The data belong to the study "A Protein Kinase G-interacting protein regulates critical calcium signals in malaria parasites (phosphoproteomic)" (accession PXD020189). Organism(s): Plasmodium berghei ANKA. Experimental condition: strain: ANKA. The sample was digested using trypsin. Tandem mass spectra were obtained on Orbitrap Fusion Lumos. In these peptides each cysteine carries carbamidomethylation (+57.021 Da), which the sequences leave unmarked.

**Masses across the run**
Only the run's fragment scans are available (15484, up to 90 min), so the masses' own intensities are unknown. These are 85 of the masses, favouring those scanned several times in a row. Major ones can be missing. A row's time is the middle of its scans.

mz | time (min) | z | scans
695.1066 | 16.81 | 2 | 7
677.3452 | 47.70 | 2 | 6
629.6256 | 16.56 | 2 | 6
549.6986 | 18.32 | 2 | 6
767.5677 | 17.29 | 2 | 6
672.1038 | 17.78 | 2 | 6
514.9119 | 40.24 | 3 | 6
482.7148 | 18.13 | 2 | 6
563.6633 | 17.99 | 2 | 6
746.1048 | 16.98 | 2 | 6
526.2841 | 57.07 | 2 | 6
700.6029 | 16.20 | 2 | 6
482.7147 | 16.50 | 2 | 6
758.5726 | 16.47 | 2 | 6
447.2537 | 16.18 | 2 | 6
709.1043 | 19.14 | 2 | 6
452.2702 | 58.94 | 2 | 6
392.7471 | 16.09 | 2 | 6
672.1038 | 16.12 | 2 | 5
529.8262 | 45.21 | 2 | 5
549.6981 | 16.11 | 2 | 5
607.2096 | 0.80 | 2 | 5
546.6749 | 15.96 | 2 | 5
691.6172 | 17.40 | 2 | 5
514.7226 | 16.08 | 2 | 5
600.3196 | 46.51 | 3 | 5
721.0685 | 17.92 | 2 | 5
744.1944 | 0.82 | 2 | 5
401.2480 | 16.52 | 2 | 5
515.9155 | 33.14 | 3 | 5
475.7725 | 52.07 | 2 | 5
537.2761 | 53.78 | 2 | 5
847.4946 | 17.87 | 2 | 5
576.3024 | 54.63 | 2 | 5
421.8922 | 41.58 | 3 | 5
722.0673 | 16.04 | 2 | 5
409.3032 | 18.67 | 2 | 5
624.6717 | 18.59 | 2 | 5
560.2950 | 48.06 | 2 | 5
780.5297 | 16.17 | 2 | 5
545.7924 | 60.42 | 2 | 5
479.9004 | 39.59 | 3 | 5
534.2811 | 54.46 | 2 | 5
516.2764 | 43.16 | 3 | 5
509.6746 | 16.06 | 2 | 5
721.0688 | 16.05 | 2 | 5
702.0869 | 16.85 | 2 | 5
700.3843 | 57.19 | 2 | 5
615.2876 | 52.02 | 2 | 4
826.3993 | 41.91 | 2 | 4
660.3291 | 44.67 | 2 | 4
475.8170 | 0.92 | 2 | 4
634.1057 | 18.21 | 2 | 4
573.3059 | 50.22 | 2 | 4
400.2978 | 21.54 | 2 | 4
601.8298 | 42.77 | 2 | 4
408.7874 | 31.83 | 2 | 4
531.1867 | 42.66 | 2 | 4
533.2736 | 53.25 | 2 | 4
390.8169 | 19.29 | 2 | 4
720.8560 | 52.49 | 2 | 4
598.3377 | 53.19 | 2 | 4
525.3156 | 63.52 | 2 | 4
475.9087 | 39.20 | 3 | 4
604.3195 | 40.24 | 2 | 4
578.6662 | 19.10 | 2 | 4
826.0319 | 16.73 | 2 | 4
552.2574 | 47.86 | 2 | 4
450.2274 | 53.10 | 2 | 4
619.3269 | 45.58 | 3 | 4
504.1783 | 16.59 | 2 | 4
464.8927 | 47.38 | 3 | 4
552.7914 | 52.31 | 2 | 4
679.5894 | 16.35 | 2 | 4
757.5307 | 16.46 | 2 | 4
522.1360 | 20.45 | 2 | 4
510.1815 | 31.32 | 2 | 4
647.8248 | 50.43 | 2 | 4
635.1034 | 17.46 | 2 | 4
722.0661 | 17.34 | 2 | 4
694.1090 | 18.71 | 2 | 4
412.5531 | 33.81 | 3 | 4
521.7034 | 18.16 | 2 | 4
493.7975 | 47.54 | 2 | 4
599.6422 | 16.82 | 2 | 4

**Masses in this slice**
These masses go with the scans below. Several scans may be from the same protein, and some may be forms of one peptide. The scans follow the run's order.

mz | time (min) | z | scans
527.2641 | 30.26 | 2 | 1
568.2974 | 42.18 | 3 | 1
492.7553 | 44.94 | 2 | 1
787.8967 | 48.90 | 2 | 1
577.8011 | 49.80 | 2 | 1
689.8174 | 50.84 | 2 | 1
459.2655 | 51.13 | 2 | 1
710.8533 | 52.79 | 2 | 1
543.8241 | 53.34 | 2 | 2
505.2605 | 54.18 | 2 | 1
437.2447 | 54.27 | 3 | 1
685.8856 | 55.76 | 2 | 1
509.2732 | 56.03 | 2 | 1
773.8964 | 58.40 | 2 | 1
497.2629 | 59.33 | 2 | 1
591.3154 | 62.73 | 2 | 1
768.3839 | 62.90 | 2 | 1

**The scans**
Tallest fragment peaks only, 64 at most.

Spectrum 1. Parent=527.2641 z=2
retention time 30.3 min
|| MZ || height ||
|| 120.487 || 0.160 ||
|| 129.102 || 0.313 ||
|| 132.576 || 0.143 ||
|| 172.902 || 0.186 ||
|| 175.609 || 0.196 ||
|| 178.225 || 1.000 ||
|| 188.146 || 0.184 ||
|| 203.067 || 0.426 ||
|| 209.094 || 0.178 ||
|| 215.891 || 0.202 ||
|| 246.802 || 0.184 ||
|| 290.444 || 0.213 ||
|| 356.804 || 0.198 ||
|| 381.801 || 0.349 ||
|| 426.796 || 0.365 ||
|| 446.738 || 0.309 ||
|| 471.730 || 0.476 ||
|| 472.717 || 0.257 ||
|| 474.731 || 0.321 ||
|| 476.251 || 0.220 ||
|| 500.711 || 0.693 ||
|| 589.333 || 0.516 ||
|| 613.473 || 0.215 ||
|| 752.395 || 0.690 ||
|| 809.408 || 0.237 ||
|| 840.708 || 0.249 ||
Putative IDs: {"SDVYISNQK": 0.99}
Ions assigned: 129.102 [y1-H2O], 203.067 [b2], 476.251 [y4], 589.333 [y5], 752.395 [y6]

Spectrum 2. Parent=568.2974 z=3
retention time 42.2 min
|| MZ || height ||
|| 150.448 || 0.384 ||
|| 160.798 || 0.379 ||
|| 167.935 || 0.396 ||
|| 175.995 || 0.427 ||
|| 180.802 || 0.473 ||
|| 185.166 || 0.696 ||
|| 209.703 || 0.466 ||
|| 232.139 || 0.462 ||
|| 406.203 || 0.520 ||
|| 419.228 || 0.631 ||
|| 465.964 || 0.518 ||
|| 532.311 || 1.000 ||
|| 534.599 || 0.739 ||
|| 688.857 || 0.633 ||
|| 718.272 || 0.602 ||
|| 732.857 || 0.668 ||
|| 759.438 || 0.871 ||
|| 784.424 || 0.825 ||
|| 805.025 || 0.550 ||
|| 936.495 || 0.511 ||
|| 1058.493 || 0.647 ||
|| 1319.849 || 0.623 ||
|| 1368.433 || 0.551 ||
Putative IDs: {"KAIEPSSACNIITGNK": 0.90}
Ions assigned: 419.228 [y4], 532.311 [y5], 759.438 [y7], 784.424 [b8], 1058.493 [b10]

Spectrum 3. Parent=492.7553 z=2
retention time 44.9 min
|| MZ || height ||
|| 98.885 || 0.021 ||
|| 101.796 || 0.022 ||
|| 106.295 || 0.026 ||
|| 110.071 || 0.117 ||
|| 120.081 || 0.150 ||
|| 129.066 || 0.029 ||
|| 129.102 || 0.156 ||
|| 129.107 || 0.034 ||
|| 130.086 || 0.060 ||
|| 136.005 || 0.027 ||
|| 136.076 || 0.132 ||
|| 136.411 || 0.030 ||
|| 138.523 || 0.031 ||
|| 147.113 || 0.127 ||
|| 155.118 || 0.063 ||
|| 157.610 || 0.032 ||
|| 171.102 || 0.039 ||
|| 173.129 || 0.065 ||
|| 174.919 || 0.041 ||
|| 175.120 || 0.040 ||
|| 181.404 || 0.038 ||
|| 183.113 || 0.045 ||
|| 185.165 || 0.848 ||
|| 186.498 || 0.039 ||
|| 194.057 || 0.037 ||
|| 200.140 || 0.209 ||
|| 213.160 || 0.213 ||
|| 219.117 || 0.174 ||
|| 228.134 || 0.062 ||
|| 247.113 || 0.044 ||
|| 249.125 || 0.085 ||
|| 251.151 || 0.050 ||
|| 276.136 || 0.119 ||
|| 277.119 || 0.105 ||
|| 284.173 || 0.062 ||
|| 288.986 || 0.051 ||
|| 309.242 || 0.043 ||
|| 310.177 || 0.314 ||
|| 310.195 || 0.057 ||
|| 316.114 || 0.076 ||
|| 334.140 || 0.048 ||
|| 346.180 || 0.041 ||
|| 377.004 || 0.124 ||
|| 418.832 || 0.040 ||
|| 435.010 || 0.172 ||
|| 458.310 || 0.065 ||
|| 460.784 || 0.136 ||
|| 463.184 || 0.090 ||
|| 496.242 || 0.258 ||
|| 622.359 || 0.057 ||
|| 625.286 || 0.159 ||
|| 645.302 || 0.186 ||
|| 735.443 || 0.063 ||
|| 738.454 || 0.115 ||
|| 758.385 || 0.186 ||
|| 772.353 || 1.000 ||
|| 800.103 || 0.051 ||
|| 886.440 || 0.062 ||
Putative IDs: {"VIFEGEYK": 0.99}
Ions assigned: 120.081 [Imm-F], 129.102 [y1-H2O], 130.086 [y1-NH3], 136.076 [Imm-Y], 147.113 [y1], 185.165 [a2], 213.160 [b2], 249.125 [internal-FE-CO], 277.119 [internal-FE], 310.177 [y2], 316.114 [internal-EGE], 334.140 [internal-FEG], 463.184 [internal-FEGE], 496.242 [y4], 625.286 [y5], 772.353 [y6]

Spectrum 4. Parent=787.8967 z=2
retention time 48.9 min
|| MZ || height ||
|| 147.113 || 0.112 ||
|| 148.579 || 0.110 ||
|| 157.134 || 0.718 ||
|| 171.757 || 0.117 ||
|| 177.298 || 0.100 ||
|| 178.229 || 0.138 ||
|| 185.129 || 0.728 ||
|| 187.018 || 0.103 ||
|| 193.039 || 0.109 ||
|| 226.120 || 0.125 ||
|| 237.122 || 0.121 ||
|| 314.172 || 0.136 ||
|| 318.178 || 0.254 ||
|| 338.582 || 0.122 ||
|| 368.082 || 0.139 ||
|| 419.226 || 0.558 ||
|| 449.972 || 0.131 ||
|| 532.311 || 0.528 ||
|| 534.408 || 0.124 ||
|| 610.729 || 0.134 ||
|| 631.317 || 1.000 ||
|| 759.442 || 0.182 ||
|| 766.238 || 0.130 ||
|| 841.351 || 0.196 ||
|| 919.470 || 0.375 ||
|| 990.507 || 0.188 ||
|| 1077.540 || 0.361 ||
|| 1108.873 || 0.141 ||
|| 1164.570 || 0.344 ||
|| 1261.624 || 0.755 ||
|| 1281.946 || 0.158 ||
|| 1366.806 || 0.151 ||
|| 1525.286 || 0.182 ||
Relative to scan 2, the neutral mass is about 128.09 Da lighter. Shared peaks include scan 2's y4, y5 and y7.
Putative IDs: {"AIEPSSACNIITGNK": 0.99}
Ions assigned: 147.113 [y1], 157.134 [a2], 185.129 [b2], 314.172 [b3], 318.178 [y3], 419.226 [y4], 532.311 [y5], 631.317 [y12^2], 759.442 [y7], 919.470 [y8], 990.507 [y9], 1077.540 [y10], 1164.570 [y11], 1261.624 [y12]

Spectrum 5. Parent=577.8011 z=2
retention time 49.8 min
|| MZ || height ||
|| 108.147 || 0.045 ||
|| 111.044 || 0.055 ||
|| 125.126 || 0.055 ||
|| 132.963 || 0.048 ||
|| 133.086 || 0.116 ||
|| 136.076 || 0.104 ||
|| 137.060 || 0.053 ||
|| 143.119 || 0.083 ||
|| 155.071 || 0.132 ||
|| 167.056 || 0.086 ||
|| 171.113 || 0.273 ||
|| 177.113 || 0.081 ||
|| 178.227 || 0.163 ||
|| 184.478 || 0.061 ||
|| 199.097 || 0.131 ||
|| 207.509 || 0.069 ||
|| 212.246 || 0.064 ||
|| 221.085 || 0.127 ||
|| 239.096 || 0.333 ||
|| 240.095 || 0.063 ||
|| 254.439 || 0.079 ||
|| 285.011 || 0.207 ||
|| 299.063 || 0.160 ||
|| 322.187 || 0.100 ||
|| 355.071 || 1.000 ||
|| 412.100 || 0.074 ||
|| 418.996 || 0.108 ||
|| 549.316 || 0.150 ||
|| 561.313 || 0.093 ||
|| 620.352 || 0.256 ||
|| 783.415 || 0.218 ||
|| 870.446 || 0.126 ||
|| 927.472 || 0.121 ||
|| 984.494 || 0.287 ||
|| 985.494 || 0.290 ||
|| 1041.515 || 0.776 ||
Putative IDs: {"IGGGSYAQVFR": 0.99}
Ions assigned: 136.076 [Imm-Y], 143.119 [a2], 171.113 [b2], 322.187 [y2], 549.316 [y4], 620.352 [y5], 783.415 [y6], 870.446 [y7], 927.472 [y8], 984.494 [y9], 985.494 [y9 isotope], 1041.515 [y10]

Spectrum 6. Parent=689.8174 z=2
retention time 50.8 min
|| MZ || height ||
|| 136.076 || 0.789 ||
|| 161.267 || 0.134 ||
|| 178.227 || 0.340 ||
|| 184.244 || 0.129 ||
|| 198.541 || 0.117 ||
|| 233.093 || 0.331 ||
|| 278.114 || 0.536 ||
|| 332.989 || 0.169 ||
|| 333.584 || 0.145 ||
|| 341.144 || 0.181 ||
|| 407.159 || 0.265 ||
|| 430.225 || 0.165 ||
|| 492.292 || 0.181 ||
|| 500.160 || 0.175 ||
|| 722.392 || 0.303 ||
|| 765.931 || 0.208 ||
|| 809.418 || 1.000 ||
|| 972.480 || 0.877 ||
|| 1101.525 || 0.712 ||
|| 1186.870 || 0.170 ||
Putative IDs: {"YNEYSTEIGFR": 0.99}
Ions assigned: 136.076 [Imm-Y], 278.114 [b2], 407.159 [b3], 492.292 [y4], 722.392 [y6], 809.418 [y7], 972.480 [y8], 1101.525 [y9]

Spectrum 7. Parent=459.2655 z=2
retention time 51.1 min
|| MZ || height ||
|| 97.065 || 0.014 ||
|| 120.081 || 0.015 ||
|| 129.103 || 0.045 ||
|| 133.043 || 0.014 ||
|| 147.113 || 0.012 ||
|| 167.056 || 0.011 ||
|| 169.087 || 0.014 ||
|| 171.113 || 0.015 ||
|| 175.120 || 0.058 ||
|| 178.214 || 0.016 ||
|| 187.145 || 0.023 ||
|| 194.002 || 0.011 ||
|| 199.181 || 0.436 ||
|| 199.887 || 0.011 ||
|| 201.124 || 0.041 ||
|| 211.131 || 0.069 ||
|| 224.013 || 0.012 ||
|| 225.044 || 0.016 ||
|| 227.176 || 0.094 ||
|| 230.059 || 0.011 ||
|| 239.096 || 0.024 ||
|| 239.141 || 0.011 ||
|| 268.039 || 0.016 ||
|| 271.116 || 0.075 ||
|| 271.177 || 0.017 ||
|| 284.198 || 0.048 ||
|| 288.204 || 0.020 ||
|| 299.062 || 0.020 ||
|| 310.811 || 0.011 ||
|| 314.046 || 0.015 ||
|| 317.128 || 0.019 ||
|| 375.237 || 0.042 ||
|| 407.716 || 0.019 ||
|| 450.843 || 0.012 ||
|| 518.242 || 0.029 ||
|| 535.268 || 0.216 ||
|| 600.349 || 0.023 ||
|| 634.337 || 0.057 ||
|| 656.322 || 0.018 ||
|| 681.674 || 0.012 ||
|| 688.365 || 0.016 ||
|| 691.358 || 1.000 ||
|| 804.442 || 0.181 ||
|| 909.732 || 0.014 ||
Putative IDs: {"LLGVCSLR": 0.99}
Ions assigned: 133.043 [Imm-C(cam)], 171.113 [internal-LG], 175.120 [y1], 199.181 [a2], 201.124 [internal-SL], 227.176 [b2], 271.177 [y2-NH3], 284.198 [b3], 288.204 [y2], 317.128 [internal-GVC], 375.237 [y3], 518.242 [y4-NH3], 535.268 [y4], 634.337 [y5], 691.358 [y6], 804.442 [y7]

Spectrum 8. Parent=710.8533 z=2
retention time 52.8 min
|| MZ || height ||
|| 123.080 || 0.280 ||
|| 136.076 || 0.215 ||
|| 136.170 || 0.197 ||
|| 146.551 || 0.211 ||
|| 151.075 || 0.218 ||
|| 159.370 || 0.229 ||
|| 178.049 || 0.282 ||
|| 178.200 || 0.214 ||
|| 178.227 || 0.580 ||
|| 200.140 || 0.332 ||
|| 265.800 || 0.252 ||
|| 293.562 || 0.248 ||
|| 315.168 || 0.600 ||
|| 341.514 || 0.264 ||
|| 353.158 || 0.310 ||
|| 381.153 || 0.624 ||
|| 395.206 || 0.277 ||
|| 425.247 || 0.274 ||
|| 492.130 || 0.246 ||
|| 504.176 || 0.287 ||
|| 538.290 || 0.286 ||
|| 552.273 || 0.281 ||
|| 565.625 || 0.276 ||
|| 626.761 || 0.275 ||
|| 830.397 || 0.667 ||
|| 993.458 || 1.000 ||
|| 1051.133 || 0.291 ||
Putative IDs: {"ISNIYYEYEVK": 0.90}
Ions assigned: 136.076 [Imm-Y], 315.168 [b3], 538.290 [y4], 830.397 [y6], 993.458 [y7]

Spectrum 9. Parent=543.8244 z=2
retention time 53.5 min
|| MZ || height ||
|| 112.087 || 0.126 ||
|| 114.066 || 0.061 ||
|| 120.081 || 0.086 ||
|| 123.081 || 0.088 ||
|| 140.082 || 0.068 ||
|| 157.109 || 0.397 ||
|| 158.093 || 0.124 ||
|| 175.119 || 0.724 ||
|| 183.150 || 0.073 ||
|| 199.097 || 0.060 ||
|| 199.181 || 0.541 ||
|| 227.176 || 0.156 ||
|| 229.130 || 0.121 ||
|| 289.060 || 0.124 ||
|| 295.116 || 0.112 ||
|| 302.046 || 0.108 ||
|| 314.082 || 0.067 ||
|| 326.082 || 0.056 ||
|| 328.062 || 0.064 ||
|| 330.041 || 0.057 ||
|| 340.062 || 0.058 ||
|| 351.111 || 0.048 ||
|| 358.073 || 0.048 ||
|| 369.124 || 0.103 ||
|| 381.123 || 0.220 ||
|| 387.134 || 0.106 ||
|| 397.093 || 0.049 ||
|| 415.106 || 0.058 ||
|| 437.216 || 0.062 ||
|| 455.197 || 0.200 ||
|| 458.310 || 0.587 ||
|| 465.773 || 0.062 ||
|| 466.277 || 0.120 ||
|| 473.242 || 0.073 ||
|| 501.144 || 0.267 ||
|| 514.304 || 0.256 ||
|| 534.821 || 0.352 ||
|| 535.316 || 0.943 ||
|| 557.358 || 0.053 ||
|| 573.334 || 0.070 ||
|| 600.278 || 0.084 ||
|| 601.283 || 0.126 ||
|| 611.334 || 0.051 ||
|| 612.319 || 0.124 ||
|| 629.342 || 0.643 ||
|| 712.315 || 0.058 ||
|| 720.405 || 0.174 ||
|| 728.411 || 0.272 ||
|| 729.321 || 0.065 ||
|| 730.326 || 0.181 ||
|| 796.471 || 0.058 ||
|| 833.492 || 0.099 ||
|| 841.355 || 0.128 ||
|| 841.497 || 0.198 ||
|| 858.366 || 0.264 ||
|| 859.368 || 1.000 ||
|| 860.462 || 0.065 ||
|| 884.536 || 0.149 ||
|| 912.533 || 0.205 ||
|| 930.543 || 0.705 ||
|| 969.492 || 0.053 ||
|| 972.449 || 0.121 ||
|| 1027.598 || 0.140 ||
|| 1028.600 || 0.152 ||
Putative IDs: {"RPLFDVIAR": 0.99}
Ions assigned: 112.087 [Imm-R-NH3], 120.081 [Imm-F], 157.109 [y1-H2O], 158.093 [y1-NH3], 175.119 [y1], 229.130 [y2-NH3], 458.310 [y4], 465.773 [y8^2], 473.242 [internal-PLFD], 534.821 [p-H2O^2], 535.316 [p-NH3^2], 573.334 [y5], 611.334 [b5-H2O], 612.319 [b5-NH3], 629.342 [b5], 720.405 [y6], 728.411 [b6], 833.492 [y7], 841.497 [b7], 884.536 [a8], 912.533 [b8], 930.543 [y8]

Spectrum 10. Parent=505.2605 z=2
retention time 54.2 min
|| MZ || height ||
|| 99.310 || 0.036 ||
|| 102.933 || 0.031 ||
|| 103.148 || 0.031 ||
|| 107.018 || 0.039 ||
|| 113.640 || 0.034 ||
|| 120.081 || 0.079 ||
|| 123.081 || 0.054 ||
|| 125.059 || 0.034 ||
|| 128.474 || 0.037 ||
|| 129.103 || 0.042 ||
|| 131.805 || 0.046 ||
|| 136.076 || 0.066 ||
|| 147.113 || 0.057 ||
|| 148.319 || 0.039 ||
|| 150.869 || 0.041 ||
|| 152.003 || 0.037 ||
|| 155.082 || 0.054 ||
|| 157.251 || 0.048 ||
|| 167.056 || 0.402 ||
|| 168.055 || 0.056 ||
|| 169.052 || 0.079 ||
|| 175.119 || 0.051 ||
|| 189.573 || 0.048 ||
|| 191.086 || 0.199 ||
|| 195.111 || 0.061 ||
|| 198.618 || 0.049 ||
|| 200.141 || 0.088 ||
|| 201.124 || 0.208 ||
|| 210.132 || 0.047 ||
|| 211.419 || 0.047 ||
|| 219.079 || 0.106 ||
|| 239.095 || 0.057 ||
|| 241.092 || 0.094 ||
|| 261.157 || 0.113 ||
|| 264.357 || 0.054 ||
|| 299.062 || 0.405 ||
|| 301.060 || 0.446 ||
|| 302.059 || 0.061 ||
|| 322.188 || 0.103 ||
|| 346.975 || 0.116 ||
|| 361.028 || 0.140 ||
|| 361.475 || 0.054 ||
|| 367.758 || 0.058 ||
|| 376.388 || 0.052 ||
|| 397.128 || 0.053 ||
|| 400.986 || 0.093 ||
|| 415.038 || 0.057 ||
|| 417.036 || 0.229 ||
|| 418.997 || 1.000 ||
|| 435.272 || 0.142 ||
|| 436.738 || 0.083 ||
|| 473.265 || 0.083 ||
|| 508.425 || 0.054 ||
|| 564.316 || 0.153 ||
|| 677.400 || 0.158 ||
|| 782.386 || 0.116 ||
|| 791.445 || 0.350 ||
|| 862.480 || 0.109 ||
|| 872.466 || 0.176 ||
Putative IDs: {"M(ox)ANLEIFR": 0.99}
Ions assigned: 120.081 [Imm-F], 155.082 [b2-CH4SO], 175.119 [y1], 191.086 [a2], 219.079 [b2], 322.188 [y2], 435.272 [y3], 473.265 [p-CH4SO^2], 564.316 [y4], 677.400 [y5], 791.445 [y6], 862.480 [y7]

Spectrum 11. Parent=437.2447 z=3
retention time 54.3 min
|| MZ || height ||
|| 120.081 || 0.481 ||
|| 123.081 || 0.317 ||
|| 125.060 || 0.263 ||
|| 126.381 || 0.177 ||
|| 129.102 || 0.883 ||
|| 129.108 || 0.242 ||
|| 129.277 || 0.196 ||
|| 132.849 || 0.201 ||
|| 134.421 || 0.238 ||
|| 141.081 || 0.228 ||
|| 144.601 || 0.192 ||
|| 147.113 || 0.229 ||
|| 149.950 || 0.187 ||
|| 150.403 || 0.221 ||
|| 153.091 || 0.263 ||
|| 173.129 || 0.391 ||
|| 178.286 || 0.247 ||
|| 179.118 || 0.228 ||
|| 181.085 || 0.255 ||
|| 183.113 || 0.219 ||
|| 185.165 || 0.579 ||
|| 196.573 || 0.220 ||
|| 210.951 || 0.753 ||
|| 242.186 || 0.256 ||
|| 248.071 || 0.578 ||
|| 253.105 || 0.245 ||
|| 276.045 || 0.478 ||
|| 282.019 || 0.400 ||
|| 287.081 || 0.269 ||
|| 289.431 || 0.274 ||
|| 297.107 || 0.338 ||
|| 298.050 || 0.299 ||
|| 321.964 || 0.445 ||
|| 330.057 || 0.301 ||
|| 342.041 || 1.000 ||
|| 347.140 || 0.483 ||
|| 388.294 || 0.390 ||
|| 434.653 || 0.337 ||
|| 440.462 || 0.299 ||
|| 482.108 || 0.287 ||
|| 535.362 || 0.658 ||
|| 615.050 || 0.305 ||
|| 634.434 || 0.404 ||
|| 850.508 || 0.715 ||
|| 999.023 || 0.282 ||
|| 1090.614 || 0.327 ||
Putative IDs: {"SCVISEVFLKK": 0.99}
Ions assigned: 120.081 [Imm-F], 129.102 [y1-H2O], 147.113 [y1], 248.071 [b2], 347.140 [b3], 388.294 [y3], 535.362 [y4], 634.434 [y5], 850.508 [y7]

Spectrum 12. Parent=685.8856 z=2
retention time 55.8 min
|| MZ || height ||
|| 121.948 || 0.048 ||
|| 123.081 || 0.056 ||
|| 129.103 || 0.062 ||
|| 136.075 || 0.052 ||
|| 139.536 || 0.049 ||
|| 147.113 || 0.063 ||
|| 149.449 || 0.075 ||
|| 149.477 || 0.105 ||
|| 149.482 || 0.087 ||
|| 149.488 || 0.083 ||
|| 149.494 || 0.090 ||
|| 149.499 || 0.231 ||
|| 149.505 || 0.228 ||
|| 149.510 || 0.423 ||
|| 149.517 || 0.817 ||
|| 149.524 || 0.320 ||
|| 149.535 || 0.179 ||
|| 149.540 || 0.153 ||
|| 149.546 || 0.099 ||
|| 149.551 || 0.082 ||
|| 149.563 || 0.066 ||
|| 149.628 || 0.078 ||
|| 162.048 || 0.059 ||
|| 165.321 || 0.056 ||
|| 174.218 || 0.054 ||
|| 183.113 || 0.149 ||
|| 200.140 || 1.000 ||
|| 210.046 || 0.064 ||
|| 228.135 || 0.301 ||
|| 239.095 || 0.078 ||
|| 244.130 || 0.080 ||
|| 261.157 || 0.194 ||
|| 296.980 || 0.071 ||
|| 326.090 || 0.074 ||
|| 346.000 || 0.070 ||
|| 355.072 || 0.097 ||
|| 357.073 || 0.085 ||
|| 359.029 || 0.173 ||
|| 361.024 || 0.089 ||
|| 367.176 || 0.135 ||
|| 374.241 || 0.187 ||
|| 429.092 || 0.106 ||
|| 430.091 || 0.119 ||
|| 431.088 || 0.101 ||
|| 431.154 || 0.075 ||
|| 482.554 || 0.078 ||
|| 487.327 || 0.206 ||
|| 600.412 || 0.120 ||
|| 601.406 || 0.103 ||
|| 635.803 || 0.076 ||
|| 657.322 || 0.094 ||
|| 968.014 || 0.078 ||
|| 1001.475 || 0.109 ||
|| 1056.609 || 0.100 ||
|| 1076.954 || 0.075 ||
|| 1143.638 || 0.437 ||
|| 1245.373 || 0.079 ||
Putative IDs: {"NISNNDIIILNK": 0.99}
Ions assigned: 129.103 [y1-H2O], 147.113 [y1], 200.140 [a2], 228.135 [b2], 244.130 [y2-NH3], 261.157 [y2], 374.241 [y3], 431.154 [internal-SNND], 487.327 [y4], 600.412 [y5], 1056.609 [y9], 1143.638 [y10]

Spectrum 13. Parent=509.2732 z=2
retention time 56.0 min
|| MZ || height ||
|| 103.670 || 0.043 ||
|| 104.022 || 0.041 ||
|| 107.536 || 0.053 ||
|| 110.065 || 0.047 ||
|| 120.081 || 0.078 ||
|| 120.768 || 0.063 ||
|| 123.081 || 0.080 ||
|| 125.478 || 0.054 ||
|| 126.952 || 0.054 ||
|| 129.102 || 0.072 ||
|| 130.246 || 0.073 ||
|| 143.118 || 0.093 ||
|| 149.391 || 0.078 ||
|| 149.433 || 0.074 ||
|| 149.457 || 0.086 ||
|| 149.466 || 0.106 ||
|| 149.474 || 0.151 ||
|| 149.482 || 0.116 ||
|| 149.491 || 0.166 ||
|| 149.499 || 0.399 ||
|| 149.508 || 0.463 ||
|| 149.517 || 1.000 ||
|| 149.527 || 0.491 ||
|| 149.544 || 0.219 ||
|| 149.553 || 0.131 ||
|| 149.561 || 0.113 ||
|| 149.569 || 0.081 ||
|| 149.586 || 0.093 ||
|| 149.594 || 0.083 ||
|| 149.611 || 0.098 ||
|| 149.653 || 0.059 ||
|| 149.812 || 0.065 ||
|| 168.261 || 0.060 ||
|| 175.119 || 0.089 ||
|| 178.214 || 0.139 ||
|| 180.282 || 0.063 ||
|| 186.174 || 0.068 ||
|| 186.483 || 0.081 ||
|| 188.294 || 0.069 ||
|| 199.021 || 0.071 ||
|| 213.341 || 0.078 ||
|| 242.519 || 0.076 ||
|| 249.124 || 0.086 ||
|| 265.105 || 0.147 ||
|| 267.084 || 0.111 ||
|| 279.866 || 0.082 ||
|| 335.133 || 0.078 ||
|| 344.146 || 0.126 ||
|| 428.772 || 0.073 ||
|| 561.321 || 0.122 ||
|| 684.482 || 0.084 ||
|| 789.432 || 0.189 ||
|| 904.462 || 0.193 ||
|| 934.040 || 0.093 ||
Putative IDs: {"IDDLLLCR": 0.90}
Ions assigned: 175.119 [y1], 344.146 [b3], 561.321 [y4], 789.432 [y6], 904.462 [y7]

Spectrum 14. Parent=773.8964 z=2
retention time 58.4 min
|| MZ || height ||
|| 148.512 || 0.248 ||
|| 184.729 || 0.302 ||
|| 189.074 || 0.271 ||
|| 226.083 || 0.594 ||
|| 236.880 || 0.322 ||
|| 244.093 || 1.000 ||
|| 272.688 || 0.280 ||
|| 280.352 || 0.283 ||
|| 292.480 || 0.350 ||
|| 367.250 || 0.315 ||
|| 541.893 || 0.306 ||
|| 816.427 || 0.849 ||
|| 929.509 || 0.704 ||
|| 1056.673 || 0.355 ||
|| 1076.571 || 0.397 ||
Putative IDs: {"ENINFLLNNEQAK": 0.90}
Ions assigned: 226.083 [b2-H2O], 244.093 [b2], 816.427 [y7], 929.509 [y8], 1076.571 [y9]

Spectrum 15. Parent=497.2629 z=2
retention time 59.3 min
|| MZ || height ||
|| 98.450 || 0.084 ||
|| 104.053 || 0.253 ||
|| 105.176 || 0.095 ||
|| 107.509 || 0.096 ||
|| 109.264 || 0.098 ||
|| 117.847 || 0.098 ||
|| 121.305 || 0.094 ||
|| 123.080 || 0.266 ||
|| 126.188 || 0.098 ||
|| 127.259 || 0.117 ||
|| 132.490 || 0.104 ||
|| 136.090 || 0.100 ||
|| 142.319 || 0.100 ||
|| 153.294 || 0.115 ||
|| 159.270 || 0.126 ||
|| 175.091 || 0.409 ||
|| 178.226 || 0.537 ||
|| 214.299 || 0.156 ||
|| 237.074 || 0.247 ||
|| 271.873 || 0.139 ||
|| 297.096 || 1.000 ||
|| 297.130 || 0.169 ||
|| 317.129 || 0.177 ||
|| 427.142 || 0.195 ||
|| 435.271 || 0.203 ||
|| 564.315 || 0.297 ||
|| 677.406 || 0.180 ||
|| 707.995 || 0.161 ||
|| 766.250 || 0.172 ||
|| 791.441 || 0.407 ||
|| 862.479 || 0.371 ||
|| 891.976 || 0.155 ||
Against scan 10, the neutral mass is about 16.00 Da lighter. The peaks in common include scan 10's y3, y4, y6 and y7.
Putative IDs: {"MANLEIFR": 0.99}
Ions assigned: 104.053 [Imm-M], 175.091 [a2], 317.129 [b3], 435.271 [y3], 564.315 [y4], 791.441 [y6], 862.479 [y7]

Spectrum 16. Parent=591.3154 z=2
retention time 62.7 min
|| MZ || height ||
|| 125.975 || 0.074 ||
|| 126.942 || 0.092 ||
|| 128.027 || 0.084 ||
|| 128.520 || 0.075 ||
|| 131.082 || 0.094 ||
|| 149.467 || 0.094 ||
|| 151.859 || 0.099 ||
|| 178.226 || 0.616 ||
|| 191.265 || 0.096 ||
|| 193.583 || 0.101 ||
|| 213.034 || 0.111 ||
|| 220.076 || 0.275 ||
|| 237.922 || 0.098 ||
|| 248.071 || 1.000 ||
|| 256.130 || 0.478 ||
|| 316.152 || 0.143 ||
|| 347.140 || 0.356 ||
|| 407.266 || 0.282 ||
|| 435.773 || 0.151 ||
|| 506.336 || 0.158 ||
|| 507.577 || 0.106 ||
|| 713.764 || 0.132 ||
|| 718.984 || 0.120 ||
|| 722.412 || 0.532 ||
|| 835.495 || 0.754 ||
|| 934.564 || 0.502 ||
Compared with scan 11, the neutral mass is about 128.10 Da lighter. The peaks in common include that scan's b2 and b3. Shifted by that mass: that scan's y4 to 407.266 (y3 here), y5 to 506.336 (y4 here), y7 to 722.412 (y6 here).
Putative IDs: {"SCVISEVFLK": 0.99}
Ions assigned: 220.076 [a2], 248.071 [b2], 316.152 [internal-SEV], 347.140 [b3], 407.266 [y3], 506.336 [y4], 722.412 [y6], 835.495 [y7], 934.564 [y8]

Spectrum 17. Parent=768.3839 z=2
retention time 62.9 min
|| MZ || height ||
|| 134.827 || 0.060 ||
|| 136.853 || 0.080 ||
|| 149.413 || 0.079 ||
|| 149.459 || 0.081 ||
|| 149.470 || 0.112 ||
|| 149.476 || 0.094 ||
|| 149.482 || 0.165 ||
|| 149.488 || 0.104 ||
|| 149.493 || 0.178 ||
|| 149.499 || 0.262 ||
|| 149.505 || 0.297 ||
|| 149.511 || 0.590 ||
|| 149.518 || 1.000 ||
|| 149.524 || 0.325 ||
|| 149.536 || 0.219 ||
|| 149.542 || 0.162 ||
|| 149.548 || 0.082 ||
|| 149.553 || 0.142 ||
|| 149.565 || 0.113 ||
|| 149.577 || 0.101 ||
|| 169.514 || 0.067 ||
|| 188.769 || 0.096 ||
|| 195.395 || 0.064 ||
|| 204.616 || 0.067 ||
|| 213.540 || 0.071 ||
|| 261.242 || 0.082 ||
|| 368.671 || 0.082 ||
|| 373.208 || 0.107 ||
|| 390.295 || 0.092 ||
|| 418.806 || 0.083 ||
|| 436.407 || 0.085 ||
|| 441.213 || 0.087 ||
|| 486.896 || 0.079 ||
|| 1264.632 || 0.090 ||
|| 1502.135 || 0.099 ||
Putative IDs: no confident match

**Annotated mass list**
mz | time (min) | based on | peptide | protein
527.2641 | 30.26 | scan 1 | SDVYISNQK | Tyrosine kinase-like protein, putative (A0A509AYI7)
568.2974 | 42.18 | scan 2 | KAIEPSSACNIITGNK | Tyrosine kinase-like protein, putative (A0A509AYI7)
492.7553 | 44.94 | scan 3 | VIFEGEYK | Tyrosine kinase-like protein, putative (A0A509AYI7)
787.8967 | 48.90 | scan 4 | AIEPSSACNIITGNK | Tyrosine kinase-like protein, putative (A0A509AYI7)
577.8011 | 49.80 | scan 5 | IGGGSYAQVFR | Tyrosine kinase-like protein, putative (A0A509AYI7)
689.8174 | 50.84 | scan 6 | YNEYSTEIGFR | Tyrosine kinase-like protein, putative (A0A509AYI7)
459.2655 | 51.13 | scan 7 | LLGVCSLR | Tyrosine kinase-like protein, putative (A0A509AYI7)
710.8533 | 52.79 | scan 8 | ISNIYYEYEVK | Tyrosine kinase-like protein, putative (A0A509AYI7)
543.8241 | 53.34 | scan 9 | RPLFDVIAR | Tyrosine kinase-like protein, putative (A0A509AYI7)
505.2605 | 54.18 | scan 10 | M(ox)ANLEIFR | Tyrosine kinase-like protein, putative (A0A509AYI7)
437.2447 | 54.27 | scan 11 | SCVISEVFLKK | Tyrosine kinase-like protein, putative (A0A509AYI7)
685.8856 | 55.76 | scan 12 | NISNNDIIILNK | Tyrosine kinase-like protein, putative (A0A509AYI7)
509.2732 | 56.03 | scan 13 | IDDLLLCR | Histone-lysine N-methyltransferase, H3 lysine-4 specific, putative (A0A509AS83)
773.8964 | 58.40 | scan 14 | ENINFLLNNEQAK | Histone-lysine N-methyltransferase, H3 lysine-4 specific, putative (A0A509AS83)
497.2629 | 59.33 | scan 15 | MANLEIFR | Tyrosine kinase-like protein, putative (A0A509AYI7)
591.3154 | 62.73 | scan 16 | SCVISEVFLK | Tyrosine kinase-like protein, putative (A0A509AYI7)
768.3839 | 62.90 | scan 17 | no label | -

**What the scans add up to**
- Scans 1, 2, 3, 4, 5, 6, 7, 8, 9, 10, 11, 12, 15 and 16: 13 peptides of Tyrosine kinase-like protein, putative (PBANKA_1362100, A0A509AYI7). These scans cover residues 189-197, 221-231, 266-276, 377-384, 395-405, 556-571, 1021-1043, 1152-1159, 1187-1194 and 1377-1385 of its 1408 residues.
- Scans 13 and 14: 2 peptides of Histone-lysine N-methyltransferase, H3 lysine-4 specific, putative (PBANKA_1436200, A0A509AS83). These scans cover residues 1332-1352 of its 1993 residues.